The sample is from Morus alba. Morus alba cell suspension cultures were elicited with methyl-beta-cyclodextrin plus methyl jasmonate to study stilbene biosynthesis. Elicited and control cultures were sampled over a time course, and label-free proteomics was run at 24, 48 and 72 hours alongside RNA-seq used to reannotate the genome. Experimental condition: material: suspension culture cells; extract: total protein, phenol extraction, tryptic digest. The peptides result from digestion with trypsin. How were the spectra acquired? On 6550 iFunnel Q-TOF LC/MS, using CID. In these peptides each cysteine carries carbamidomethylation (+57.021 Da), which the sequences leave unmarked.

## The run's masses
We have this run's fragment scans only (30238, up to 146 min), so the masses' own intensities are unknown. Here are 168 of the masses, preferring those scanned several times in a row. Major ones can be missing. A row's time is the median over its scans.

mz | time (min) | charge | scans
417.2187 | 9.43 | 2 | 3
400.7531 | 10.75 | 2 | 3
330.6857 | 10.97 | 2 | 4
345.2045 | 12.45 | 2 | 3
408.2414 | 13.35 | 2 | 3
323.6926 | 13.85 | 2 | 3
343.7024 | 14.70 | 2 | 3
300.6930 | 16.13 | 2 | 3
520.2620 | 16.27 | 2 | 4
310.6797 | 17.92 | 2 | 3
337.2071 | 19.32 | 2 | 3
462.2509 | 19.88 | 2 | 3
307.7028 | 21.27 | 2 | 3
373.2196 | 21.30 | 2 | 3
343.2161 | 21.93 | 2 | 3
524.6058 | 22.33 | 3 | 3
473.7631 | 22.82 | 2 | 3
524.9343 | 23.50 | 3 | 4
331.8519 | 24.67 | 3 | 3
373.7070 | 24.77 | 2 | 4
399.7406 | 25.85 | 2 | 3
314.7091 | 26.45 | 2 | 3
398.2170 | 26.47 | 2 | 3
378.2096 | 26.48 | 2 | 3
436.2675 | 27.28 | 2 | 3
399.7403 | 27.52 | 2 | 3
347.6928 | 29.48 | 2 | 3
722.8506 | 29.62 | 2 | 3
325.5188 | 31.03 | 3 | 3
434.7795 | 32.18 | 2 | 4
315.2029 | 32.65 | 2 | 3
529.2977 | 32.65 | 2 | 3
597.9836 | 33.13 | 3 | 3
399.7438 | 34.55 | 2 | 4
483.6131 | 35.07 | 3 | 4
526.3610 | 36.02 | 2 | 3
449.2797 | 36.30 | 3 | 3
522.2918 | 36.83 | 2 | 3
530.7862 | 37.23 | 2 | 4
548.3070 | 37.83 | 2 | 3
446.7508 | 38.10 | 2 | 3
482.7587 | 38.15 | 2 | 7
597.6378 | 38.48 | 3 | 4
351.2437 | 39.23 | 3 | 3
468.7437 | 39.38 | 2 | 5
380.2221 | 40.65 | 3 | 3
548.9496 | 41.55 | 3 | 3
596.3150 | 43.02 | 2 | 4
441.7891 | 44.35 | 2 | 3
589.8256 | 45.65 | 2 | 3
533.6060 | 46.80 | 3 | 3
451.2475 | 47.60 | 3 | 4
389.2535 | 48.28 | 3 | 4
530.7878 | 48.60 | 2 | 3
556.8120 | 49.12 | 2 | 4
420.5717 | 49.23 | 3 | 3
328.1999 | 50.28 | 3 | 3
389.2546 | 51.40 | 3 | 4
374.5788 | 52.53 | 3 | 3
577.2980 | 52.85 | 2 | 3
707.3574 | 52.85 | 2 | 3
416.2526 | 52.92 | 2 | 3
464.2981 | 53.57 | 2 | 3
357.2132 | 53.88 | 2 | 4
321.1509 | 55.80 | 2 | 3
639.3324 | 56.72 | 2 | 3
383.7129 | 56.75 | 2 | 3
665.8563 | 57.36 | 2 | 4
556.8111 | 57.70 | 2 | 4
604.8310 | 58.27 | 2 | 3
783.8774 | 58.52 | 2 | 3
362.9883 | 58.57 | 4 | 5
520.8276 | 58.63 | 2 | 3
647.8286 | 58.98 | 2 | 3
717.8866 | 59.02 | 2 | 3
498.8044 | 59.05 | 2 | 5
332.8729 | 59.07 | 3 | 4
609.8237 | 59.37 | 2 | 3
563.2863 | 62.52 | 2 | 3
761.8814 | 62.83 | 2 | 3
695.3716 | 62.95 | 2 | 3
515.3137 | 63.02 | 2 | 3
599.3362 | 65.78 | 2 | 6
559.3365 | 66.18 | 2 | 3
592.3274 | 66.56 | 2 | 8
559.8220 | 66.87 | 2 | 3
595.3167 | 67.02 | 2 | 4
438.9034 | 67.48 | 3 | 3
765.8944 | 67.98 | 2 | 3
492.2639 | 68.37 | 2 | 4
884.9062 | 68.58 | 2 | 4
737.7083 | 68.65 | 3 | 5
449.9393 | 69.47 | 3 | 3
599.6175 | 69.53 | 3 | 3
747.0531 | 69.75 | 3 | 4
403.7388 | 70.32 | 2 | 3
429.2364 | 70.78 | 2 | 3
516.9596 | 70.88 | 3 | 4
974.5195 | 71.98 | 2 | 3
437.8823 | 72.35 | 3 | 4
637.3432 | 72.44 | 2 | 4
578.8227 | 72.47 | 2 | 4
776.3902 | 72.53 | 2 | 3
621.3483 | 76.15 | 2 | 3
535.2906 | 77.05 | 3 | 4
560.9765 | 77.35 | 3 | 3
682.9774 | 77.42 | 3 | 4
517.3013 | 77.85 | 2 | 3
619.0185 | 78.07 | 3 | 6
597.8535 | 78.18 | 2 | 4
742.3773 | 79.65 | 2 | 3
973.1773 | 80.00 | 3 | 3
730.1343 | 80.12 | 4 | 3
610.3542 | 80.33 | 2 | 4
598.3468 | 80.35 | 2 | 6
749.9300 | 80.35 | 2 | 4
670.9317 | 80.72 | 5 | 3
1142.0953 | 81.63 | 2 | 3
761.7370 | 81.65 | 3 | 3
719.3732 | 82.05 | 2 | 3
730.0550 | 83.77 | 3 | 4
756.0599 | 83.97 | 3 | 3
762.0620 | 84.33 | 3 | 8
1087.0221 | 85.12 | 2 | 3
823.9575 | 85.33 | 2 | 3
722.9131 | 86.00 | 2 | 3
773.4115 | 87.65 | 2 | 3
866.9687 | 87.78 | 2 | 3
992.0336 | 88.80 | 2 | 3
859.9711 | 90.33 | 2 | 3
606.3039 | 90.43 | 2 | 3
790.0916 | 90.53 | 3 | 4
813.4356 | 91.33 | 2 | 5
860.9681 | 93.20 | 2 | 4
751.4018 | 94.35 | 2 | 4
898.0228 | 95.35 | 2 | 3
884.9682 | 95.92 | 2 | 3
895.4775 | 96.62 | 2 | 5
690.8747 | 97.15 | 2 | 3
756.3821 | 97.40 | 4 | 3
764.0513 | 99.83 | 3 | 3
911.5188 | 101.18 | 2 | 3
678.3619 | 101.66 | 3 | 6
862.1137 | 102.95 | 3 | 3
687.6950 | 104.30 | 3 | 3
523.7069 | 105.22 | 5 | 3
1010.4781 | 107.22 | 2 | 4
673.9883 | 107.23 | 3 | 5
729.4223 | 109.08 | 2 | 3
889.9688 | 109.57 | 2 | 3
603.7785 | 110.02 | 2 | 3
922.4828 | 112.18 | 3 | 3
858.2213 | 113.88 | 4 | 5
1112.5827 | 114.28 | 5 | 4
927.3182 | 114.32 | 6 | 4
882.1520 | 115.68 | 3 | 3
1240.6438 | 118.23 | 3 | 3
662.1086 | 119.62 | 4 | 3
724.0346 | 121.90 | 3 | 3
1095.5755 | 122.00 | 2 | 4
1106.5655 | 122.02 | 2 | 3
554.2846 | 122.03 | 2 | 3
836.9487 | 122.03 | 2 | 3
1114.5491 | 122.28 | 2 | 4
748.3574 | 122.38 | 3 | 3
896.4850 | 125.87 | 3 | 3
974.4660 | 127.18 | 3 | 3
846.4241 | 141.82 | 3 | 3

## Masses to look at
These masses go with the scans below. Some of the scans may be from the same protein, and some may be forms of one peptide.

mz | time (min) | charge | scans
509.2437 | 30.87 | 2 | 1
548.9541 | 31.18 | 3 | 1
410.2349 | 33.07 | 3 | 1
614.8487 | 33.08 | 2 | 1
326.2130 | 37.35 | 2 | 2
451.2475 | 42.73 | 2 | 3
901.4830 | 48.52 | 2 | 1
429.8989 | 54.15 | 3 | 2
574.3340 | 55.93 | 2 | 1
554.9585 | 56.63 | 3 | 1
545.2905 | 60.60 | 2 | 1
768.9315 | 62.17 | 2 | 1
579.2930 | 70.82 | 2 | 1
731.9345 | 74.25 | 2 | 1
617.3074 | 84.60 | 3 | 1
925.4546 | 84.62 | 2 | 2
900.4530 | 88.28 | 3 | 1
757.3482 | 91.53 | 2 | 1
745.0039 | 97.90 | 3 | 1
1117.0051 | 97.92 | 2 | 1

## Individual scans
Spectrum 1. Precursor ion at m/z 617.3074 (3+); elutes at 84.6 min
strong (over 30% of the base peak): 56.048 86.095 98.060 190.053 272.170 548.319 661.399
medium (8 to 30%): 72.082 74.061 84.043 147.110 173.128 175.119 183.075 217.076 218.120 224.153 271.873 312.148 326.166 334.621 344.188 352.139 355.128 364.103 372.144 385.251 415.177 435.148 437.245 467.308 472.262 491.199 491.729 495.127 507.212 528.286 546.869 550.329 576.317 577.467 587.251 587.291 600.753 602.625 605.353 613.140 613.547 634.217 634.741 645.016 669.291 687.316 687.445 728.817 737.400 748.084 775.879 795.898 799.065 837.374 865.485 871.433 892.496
Ranked matches:
- (+42.01)-M(+15.99)QNEEGVITELYIPR | 90%
Source protein: 40S ribosomal protein S21 (L484_023537, W9R6P8, Morus notabilis)
Peak annotations:
mz,ion
72.082,immonium V
74.061,immonium T
86.095,immonium L/I
175.119,y1
190.053,b1
272.170,y2
385.251,y3
437.245,y7-H2O++
548.319,y4
661.399,y5

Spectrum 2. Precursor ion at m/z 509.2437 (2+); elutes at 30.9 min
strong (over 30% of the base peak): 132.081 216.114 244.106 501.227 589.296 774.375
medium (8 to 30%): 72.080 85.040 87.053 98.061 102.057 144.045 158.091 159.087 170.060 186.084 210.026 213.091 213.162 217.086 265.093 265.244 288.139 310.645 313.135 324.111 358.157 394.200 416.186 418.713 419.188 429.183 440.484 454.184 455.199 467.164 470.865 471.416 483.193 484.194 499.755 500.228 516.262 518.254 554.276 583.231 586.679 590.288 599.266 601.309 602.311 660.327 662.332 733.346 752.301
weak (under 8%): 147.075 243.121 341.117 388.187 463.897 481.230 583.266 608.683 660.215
Ranked matches:
- GWNAAVEDR | 99%
Source protein: Endochitinase 1 (L484_014360, W9RW85, Morus notabilis)
Peak annotations:
mz,ion
72.080,immonium V
158.091,y1-NH3
216.114,a2
244.106,b2
358.157,b3
419.188,y3
429.183,b4
483.193,b5-NH3
500.228,b5
501.227,y4-NH3
518.254,y4
589.296,y5
660.327,y6
774.375,y7

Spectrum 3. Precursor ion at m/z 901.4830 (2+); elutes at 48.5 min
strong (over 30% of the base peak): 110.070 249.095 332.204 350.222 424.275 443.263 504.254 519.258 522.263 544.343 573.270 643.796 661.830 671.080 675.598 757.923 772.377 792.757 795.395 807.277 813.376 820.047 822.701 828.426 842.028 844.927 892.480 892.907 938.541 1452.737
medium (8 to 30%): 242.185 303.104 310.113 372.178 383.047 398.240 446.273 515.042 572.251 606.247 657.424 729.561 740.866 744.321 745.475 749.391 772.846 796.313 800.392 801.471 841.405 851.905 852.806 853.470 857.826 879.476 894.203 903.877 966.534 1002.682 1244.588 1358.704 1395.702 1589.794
Ranked matches:
- LVHGDLNDHGSLVNAIK | 99%
Source protein: NmrA-like domain-containing protein (L484_018564, W9QRT5, Morus notabilis)
Peak annotations:
mz,ion
110.070,immonium H
242.185,y2-H2O
310.113,internal HGD
332.204,b3-H2O
350.222,b3
398.240,internal LVNA
504.254,b5-H2O
522.263,b5
544.343,y5
573.270,b11++
657.424,y6
749.391,b7
795.395,y15++
801.471,y8
828.426,b16++
844.927,y16++
892.480,p-H2O++
938.541,y9
1395.702,y13
1452.737,y14
1589.794,y15

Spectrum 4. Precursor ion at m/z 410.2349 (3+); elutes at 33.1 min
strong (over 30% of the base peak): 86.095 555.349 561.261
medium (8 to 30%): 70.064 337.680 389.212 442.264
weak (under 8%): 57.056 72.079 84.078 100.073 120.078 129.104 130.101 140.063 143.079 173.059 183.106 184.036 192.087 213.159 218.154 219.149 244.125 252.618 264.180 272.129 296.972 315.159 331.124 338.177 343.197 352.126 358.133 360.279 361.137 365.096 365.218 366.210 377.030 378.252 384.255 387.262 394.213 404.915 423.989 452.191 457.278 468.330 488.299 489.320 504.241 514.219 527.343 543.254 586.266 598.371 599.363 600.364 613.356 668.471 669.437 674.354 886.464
Ranked matches:
- DKVVILGDGNAK | 99%
Source protein: NmrA-like domain-containing protein (L484_018564, W9QRT5, Morus notabilis)
Peak annotations:
mz,ion
72.079,immonium V
86.095,immonium L/I
213.159,internal VI
218.154,y2
244.125,b2
272.129,y6-H2O++
337.680,y7++
343.197,b3
358.133,internal DGNA
389.212,y4
394.213,y8++
442.264,b4
504.241,y5
543.254,y6-H2O
555.349,b5
561.261,y6
674.354,y7

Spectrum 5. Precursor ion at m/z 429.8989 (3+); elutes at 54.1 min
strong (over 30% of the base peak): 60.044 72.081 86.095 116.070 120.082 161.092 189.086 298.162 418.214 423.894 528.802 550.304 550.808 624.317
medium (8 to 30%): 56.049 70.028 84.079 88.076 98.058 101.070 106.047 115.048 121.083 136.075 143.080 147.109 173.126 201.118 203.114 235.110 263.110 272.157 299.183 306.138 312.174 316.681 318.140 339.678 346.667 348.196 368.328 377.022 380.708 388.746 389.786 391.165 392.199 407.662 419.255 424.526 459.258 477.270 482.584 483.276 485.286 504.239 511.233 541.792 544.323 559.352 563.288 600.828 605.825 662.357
Ranked matches:
- STFDQLLK(+43.01)HR | 90%
Source protein: Endochitinase 1 (L484_014360, W9RW85, Morus notabilis)
Peak annotations:
mz,ion
60.044,a1
86.095,immonium L/I
101.070,immonium Q
120.082,immonium F
161.092,a2
189.086,b2
312.174,y2
318.140,b3-H2O
419.255,y6++
423.894,p-H2O+++
483.276,y3
541.792,y8-NH3++
550.304,y8++
550.808,y8++ 13C
600.828,y9++

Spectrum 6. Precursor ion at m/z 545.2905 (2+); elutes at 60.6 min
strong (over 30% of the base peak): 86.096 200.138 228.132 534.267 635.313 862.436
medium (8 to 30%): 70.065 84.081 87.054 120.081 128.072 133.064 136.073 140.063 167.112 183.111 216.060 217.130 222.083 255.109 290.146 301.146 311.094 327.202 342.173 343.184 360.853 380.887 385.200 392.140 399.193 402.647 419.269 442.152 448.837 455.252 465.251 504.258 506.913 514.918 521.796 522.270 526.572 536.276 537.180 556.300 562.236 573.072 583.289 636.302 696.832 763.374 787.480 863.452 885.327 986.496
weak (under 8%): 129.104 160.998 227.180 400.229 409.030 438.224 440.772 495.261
Ranked matches:
- NINLTPFRD | 95%
Source protein: 3-deoxy-8-phosphooctulonate synthase (A0A089Q605, Morus alba)
Peak annotations:
mz,ion
70.065,immonium P
86.096,immonium L/I
87.054,a1
120.081,immonium F
200.138,a2
228.132,b2
290.146,y2
342.173,b3
438.224,b4-NH3
455.252,b4
534.267,y4
536.276,p-H2O++
556.300,b5
635.313,y5
862.436,y7

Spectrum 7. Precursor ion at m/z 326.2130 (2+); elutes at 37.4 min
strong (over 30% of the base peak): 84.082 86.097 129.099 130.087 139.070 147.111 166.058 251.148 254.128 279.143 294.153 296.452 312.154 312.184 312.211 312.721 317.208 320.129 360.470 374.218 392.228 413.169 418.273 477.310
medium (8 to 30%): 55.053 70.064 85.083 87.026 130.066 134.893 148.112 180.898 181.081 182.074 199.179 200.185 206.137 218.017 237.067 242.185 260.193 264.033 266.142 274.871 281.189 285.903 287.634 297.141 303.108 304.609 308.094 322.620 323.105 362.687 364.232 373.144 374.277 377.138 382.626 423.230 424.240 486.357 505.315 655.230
Ranked matches: no confident match

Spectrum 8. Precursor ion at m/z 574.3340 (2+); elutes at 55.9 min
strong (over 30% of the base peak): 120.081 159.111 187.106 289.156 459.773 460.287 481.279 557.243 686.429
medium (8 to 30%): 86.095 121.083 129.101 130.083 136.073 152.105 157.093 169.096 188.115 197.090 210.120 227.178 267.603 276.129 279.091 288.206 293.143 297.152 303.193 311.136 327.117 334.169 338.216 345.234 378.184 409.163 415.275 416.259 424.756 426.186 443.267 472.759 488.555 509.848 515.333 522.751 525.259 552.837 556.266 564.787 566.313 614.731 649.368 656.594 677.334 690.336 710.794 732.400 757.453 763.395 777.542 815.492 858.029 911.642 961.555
Ranked matches:
- SVFGAK(+43.01)VQIR | 90%
Source protein: NmrA-like domain-containing protein (L484_018564, W9QRT5, Morus notabilis)
Peak annotations:
mz,ion
86.095,immonium L/I
120.081,immonium F
159.111,a2
169.096,b2-H2O
187.106,b2
288.206,y2
334.169,b3
416.259,y3
472.759,y8-NH3++
481.279,y8++
515.333,y4
686.429,y5
732.400,b7
757.453,y6
961.555,y8

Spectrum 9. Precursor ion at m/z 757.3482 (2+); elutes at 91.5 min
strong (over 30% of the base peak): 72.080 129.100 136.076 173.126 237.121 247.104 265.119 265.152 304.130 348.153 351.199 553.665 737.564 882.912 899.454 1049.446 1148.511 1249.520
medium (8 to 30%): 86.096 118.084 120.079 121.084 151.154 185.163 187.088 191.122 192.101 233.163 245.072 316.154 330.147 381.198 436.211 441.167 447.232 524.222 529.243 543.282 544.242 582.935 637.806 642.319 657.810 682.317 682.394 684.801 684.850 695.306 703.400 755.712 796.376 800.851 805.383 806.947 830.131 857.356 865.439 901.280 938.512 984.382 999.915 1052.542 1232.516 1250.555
Ranked matches: not identified

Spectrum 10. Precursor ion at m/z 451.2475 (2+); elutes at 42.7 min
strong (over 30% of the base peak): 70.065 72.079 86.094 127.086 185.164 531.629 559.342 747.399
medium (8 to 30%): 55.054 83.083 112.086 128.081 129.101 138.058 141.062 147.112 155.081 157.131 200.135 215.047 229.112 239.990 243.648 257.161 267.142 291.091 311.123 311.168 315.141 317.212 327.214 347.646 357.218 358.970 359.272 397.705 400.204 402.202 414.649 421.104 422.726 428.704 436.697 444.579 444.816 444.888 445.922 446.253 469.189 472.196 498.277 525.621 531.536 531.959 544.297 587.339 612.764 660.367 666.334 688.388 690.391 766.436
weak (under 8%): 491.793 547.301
Ranked matches:
- GPGMIEGLK | 99%
Source protein: 3-deoxy-8-phosphooctulonate synthase (A0A089Q605, Morus alba)
Peak annotations:
mz,ion
70.065,immonium P
86.094,immonium L/I
127.086,a2
129.101,y1-H2O
147.112,y1
155.081,b2
317.212,y3
422.726,y8++
446.253,y4
559.342,y5
690.391,y6
747.399,y7

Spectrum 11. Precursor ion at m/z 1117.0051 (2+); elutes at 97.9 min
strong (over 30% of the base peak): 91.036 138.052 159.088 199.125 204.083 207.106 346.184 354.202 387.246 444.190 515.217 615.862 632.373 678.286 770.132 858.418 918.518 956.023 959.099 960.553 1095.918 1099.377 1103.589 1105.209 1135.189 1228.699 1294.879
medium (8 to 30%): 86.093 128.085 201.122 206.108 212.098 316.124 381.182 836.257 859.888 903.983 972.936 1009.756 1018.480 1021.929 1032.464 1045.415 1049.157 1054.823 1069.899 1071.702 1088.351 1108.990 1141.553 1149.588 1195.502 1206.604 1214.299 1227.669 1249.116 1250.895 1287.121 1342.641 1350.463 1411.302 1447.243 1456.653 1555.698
Ranked matches:
- (+42.01)-SWQAYVDDHLLCEIDGNR | 90%
Source protein: Profilin (L484_005874, W9R775, Morus notabilis)
Peak annotations:
mz,ion
316.124,b2
346.184,y3
444.190,b3
515.217,b4
678.286,b5
859.888,y14++
972.936,b16++
1456.653,y12
1555.698,y13

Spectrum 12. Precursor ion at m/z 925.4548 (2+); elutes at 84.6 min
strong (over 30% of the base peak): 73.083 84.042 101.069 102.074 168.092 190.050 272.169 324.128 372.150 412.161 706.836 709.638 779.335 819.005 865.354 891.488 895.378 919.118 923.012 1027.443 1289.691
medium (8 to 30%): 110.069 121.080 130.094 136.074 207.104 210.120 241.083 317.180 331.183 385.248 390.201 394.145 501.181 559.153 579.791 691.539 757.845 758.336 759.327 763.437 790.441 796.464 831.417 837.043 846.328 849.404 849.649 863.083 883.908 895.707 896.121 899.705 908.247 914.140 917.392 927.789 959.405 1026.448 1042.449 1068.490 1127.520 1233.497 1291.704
The same neutral mass as scan 1, in a different charge state and at about the same time. Shared peaks include scan 1's b1, y2 and y3.
Ranked matches:
- (+42.01)-M(+15.99)QNEEGVITELYIPR | 99%
Source protein: 40S ribosomal protein S21 (L484_023537, W9R6P8, Morus notabilis)
Peak annotations:
mz,ion
101.069,immonium Q
136.074,immonium Y
190.050,b1
272.169,y2
385.248,y3
790.441,y6
846.328,b7
891.488,y7
959.405,b8
1042.449,b9-H2O
1289.691,y11

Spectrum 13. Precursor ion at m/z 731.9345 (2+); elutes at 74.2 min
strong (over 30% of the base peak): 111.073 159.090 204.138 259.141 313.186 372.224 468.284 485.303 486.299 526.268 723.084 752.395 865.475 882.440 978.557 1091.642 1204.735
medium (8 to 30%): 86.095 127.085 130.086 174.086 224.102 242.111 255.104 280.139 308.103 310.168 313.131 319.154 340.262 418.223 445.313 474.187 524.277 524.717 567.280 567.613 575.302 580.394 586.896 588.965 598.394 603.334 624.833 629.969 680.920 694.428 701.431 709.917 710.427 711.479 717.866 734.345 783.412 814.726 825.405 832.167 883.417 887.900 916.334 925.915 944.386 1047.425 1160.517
Ranked matches:
- SK(+43.01)ILIIGGTGYIGK | 40%
Source protein: NmrA-like domain-containing protein (L484_018564, W9QRT5, Morus notabilis), if the peptide is right
Peak annotations:
mz,ion
86.095,immonium L/I
130.086,y1-NH3
242.111,b2-NH3
259.141,b2
340.262,internal ILI
372.224,b3
468.284,b4-NH3
485.303,b4
598.394,b5
711.479,b6
752.395,y8
865.475,y9
978.557,y10
1091.642,y11
1204.735,y12

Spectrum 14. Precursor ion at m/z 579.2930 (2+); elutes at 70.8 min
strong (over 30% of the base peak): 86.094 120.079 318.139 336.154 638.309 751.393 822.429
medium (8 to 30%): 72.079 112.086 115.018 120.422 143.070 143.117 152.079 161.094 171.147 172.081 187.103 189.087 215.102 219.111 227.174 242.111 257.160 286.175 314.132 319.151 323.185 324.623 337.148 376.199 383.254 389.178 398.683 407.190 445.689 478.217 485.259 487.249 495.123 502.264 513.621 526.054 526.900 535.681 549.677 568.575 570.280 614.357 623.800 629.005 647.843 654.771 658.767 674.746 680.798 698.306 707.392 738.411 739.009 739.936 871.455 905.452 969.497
Ranked matches:
- STFALCGFVR | 55%
Source protein: 40S ribosomal protein S21 (L484_023537, W9R6P8, Morus notabilis), if the peptide is right
Peak annotations:
mz,ion
72.079,immonium V
86.094,immonium L/I
112.086,immonium R-NH3
120.079,immonium F
161.094,a2
189.087,b2
219.111,internal FA
257.160,y2-NH3
336.154,b3
376.199,y6++
389.178,b4-H2O
407.190,b4
485.259,y8++
502.264,b5-H2O
570.280,p-H2O++
638.309,y5
751.393,y6
822.429,y7
969.497,y8

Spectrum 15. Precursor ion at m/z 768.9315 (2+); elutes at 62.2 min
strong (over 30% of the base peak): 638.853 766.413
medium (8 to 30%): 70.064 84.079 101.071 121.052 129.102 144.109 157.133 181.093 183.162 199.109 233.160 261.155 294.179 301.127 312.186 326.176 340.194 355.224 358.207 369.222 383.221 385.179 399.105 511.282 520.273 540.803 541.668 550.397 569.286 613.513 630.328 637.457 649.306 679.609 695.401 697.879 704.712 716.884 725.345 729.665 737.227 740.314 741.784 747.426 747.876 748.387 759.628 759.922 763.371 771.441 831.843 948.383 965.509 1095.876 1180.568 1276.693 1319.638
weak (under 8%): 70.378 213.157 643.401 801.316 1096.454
Ranked matches:
- FLPTLAQPGATAPPR | 70%
Source protein: NmrA-like domain-containing protein (L484_018564, W9QRT5, Morus notabilis), if the peptide is right
Peak annotations:
mz,ion
70.064,immonium P
101.071,immonium Q
233.160,a2
261.155,b2
326.176,y7-H2O++
340.194,b3-H2O
358.207,b3
369.222,y3
511.282,internal PTLAQ
630.328,y13-NH3++
638.853,y13++
695.401,y14++
759.922,p-H2O++
766.413,y8
771.441,b7
965.509,y10
1276.693,y13

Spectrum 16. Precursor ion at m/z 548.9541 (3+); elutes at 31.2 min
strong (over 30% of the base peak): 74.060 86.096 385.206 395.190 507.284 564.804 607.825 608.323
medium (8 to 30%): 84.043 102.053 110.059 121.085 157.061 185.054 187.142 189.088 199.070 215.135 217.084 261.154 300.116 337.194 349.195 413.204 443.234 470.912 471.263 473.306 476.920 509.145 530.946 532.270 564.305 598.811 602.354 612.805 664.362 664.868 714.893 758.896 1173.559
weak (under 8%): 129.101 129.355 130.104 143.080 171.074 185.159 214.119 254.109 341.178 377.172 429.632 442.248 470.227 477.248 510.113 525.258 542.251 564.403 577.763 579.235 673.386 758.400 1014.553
Ranked matches:
- ESTLSNPDKAEIVNK | 99%
Source protein: NmrA-like domain-containing protein (L484_018564, W9QRT5, Morus notabilis)
Peak annotations:
mz,ion
74.060,y1++
84.043,immonium E-H2O
86.096,immonium L/I
129.101,y1-H2O
189.088,a2
199.070,b2-H2O
214.119,internal VN
217.084,b2
261.154,y2
300.116,b3-H2O
337.194,y6++
413.204,b4-H2O
473.306,y4
507.284,y9++
564.305,y10++
577.763,b11-H2O++
598.811,y11-H2O++
602.354,y5
607.825,y11++
608.323,y11++ 13C
664.362,y12++
673.386,y6
714.893,y13++
758.400,y14++
758.896,y14++ 13C

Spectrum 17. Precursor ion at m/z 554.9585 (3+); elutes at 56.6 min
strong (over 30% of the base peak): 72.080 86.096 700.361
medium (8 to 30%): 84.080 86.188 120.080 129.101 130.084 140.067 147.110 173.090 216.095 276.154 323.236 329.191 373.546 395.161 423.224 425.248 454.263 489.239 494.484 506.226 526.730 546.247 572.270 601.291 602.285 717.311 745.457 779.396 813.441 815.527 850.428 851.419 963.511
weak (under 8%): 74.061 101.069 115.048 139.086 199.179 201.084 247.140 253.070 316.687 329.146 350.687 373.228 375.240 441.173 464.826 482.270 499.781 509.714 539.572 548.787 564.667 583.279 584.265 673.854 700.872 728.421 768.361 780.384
Ranked matches:
- KADGTGAVIAEQVFEK | 90%
Source protein: Guanine deaminase (L484_006179, W9QVD4, Morus notabilis)
Peak annotations:
mz,ion
72.080,immonium V
74.061,y1++
84.080,immonium K-NH3
86.096,immonium L/I
120.080,immonium F
129.101,y1-H2O
130.084,y1-NH3
147.110,y1
216.095,internal GTG
276.154,y2
329.146,internal AEQ
350.687,b8++
423.224,y3
482.270,y8++
583.279,b7-H2O
584.265,b7-NH3
601.291,b7
700.361,b8
779.396,y6
813.441,b9
850.428,y7
963.511,y8

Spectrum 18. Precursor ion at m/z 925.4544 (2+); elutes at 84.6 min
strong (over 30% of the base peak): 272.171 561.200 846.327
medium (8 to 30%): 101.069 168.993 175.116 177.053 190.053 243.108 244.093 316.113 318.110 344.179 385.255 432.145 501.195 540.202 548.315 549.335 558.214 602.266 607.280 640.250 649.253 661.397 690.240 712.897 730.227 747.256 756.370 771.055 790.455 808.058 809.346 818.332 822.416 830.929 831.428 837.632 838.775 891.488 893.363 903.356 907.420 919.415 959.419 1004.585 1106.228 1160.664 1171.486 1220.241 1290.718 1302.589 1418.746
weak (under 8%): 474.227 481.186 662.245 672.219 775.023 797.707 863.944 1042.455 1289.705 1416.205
Same precursor as scan 12 and at about the same time. Recurring here: scan 12's b1, b7, b8, y2, y3, y6, y7 and y11.
Ranked matches:
- (+42.01)-M(+15.99)QNEEGVITELYIPR | 99%
Source protein: 40S ribosomal protein S21 (L484_023537, W9R6P8, Morus notabilis)
Peak annotations:
mz,ion
175.116,y1
190.053,b1
243.108,internal QN
244.093,internal NE
272.171,y2
316.113,internal EEG
318.110,b2
344.179,internal ITE
385.255,y3
501.195,internal QNEE
548.315,y4
561.200,b4
661.397,y5
662.245,a5
672.219,b5-H2O
690.240,b5
730.227,b6-NH3
747.256,b6
790.455,y6
818.332,a7
822.416,y14-NH3++
830.929,y14++
831.428,y14++ 13C
846.327,b7
891.488,y7
959.419,b8
1004.585,y8
1042.455,b9-H2O
1160.664,y10
1171.486,b10-H2O
1289.705,y11
1290.718,y11 13C
1302.589,b11
1418.746,y12

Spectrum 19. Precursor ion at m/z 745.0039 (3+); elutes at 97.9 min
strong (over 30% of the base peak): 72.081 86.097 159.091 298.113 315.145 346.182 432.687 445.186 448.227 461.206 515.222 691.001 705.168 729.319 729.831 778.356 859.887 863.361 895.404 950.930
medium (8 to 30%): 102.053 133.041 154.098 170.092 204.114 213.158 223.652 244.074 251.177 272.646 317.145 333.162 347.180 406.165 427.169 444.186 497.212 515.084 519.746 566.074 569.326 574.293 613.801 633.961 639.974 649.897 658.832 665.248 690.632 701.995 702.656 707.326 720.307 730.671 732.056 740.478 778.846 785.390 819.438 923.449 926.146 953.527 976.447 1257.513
Same neutral mass as scan 11, in a different charge state and at about the same time. Shared peaks include that scan's b3, b4, y3 and y14++.
Ranked matches:
- (+42.01)-SWQAYVDDHLLCEIDGNR | 99%
Source protein: Profilin (L484_005874, W9R775, Morus notabilis)
Peak annotations:
mz,ion
72.081,immonium V
86.097,immonium L/I
102.053,a1
133.041,immonium C(cam)
159.091,immonium W
298.113,b2-H2O
315.145,internal WQ
346.182,y3
444.186,b3
461.206,y4
497.212,b4-H2O
515.222,b4
574.293,y5
613.801,y10++
720.307,y12-NH3++
778.356,y13++
859.887,y14++
863.361,y7
895.404,y15++
950.930,y16-NH3++
976.447,y8

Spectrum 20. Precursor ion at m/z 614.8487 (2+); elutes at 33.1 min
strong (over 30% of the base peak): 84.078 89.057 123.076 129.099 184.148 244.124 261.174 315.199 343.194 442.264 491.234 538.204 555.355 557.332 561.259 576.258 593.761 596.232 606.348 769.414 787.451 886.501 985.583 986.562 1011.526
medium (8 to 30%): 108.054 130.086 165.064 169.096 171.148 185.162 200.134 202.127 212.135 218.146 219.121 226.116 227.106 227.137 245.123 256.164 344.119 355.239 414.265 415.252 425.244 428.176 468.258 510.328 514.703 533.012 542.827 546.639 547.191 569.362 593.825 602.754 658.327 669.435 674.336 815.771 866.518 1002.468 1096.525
The same neutral mass as scan 4, in a different charge state and at about the same time. The peaks in common include that scan's b2, b3, b4, b5 and y6.
Ranked matches:
- DKVVILGDGNAK | 99%
Source protein: NmrA-like domain-containing protein (L484_018564, W9QRT5, Morus notabilis)
Peak annotations:
mz,ion
130.086,y1-NH3
218.146,y2
226.116,b2-H2O
227.106,b2-NH3
244.124,b2
315.199,a3
343.194,b3
344.119,internal GDGN
425.244,b4-NH3
442.264,b4
555.355,b5
557.332,y11++
561.259,y6
674.336,y7
769.414,y8-H2O
886.501,y9
985.583,y10
1011.526,b10

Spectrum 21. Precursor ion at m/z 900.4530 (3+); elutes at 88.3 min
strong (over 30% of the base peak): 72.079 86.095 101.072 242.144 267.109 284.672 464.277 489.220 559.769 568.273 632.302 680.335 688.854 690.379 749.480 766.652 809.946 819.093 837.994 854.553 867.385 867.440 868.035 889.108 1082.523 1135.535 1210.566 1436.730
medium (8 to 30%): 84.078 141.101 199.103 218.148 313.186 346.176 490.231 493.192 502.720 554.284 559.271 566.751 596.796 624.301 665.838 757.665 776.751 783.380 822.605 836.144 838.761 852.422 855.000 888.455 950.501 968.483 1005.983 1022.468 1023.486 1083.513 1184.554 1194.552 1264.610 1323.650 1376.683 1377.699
Ranked matches:
- EHNQVTNQALQLLQDNYPEFVAK | 90%
Source protein: Patellin-3 (L484_008304, W9RNQ0, Morus notabilis)
Peak annotations:
mz,ion
72.079,immonium V
86.095,immonium L/I
218.148,y2
267.109,b2
313.186,internal QAL
464.277,y4
502.720,b9-H2O++
559.271,b10-H2O++
559.769,b10-NH3++
568.273,b10++
632.302,b11++
680.335,b12-NH3++
688.854,b12++
690.379,y6
1022.468,b9
1082.523,y9
1135.535,b10
1210.566,y10
1323.650,y11
1376.683,b12
1436.730,y12

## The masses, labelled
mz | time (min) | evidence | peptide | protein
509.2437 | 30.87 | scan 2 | GWNAAVEDR | Endochitinase 1 (W9RW85)
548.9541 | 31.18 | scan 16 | ESTLSNPDKAEIVNK | NmrA-like domain-containing protein (W9QRT5)
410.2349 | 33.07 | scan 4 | DKVVILGDGNAK | NmrA-like domain-containing protein (W9QRT5)
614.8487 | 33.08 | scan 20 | DKVVILGDGNAK | NmrA-like domain-containing protein (W9QRT5)
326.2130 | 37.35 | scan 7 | unassigned | -
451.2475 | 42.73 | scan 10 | GPGMIEGLK | 3-deoxy-8-phosphooctulonate synthase (A0A089Q605)
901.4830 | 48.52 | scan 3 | LVHGDLNDHGSLVNAIK | NmrA-like domain-containing protein (W9QRT5)
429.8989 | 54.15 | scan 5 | STFDQLLK(+43.01)HR | Endochitinase 1 (W9RW85)
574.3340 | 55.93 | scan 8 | SVFGAK(+43.01)VQIR | NmrA-like domain-containing protein (W9QRT5)
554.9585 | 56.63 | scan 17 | KADGTGAVIAEQVFEK | Guanine deaminase (W9QVD4)
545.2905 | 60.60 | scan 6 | NINLTPFRD | 3-deoxy-8-phosphooctulonate synthase (A0A089Q605)
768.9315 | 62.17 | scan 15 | FLPTLAQPGATAPPR (uncertain) | NmrA-like domain-containing protein (W9QRT5), if the peptide is right
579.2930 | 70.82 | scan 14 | STFALCGFVR (uncertain) | 40S ribosomal protein S21 (W9R6P8), if the peptide is right
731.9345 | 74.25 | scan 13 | SK(+43.01)ILIIGGTGYIGK (only a guess) | NmrA-like domain-containing protein (W9QRT5), if the peptide is right
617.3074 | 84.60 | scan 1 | (+42.01)-M(+15.99)QNEEGVITELYIPR | 40S ribosomal protein S21 (W9R6P8)
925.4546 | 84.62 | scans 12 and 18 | (+42.01)-M(+15.99)QNEEGVITELYIPR | 40S ribosomal protein S21 (W9R6P8)
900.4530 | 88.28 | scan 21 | EHNQVTNQALQLLQDNYPEFVAK | Patellin-3 (W9RNQ0)
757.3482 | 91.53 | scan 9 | unassigned | -
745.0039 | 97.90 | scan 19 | (+42.01)-SWQAYVDDHLLCEIDGNR | Profilin (W9R775)
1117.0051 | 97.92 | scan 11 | (+42.01)-SWQAYVDDHLLCEIDGNR | Profilin (W9R775)

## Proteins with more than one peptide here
- Scans 2 and 5: 2 peptides of Endochitinase 1 (L484_014360, W9RW85, Morus notabilis). These scans cover residues 84-93 and 281-289 of its 325 residues.
- Scans 3, 4, 8, 16 and 20: 4 peptides of NmrA-like domain-containing protein (L484_018564, W9QRT5, Morus notabilis). These scans cover residues 139-153, 161-177, 230-239 and 276-287 of its 410 residues. Scans 13 and 15 may belong here too.
- Scans 6 and 10: 2 peptides of 3-deoxy-8-phosphooctulonate synthase (A0A089Q605, Morus alba). These scans cover residues 69-77 and 281-289 of its 289 residues.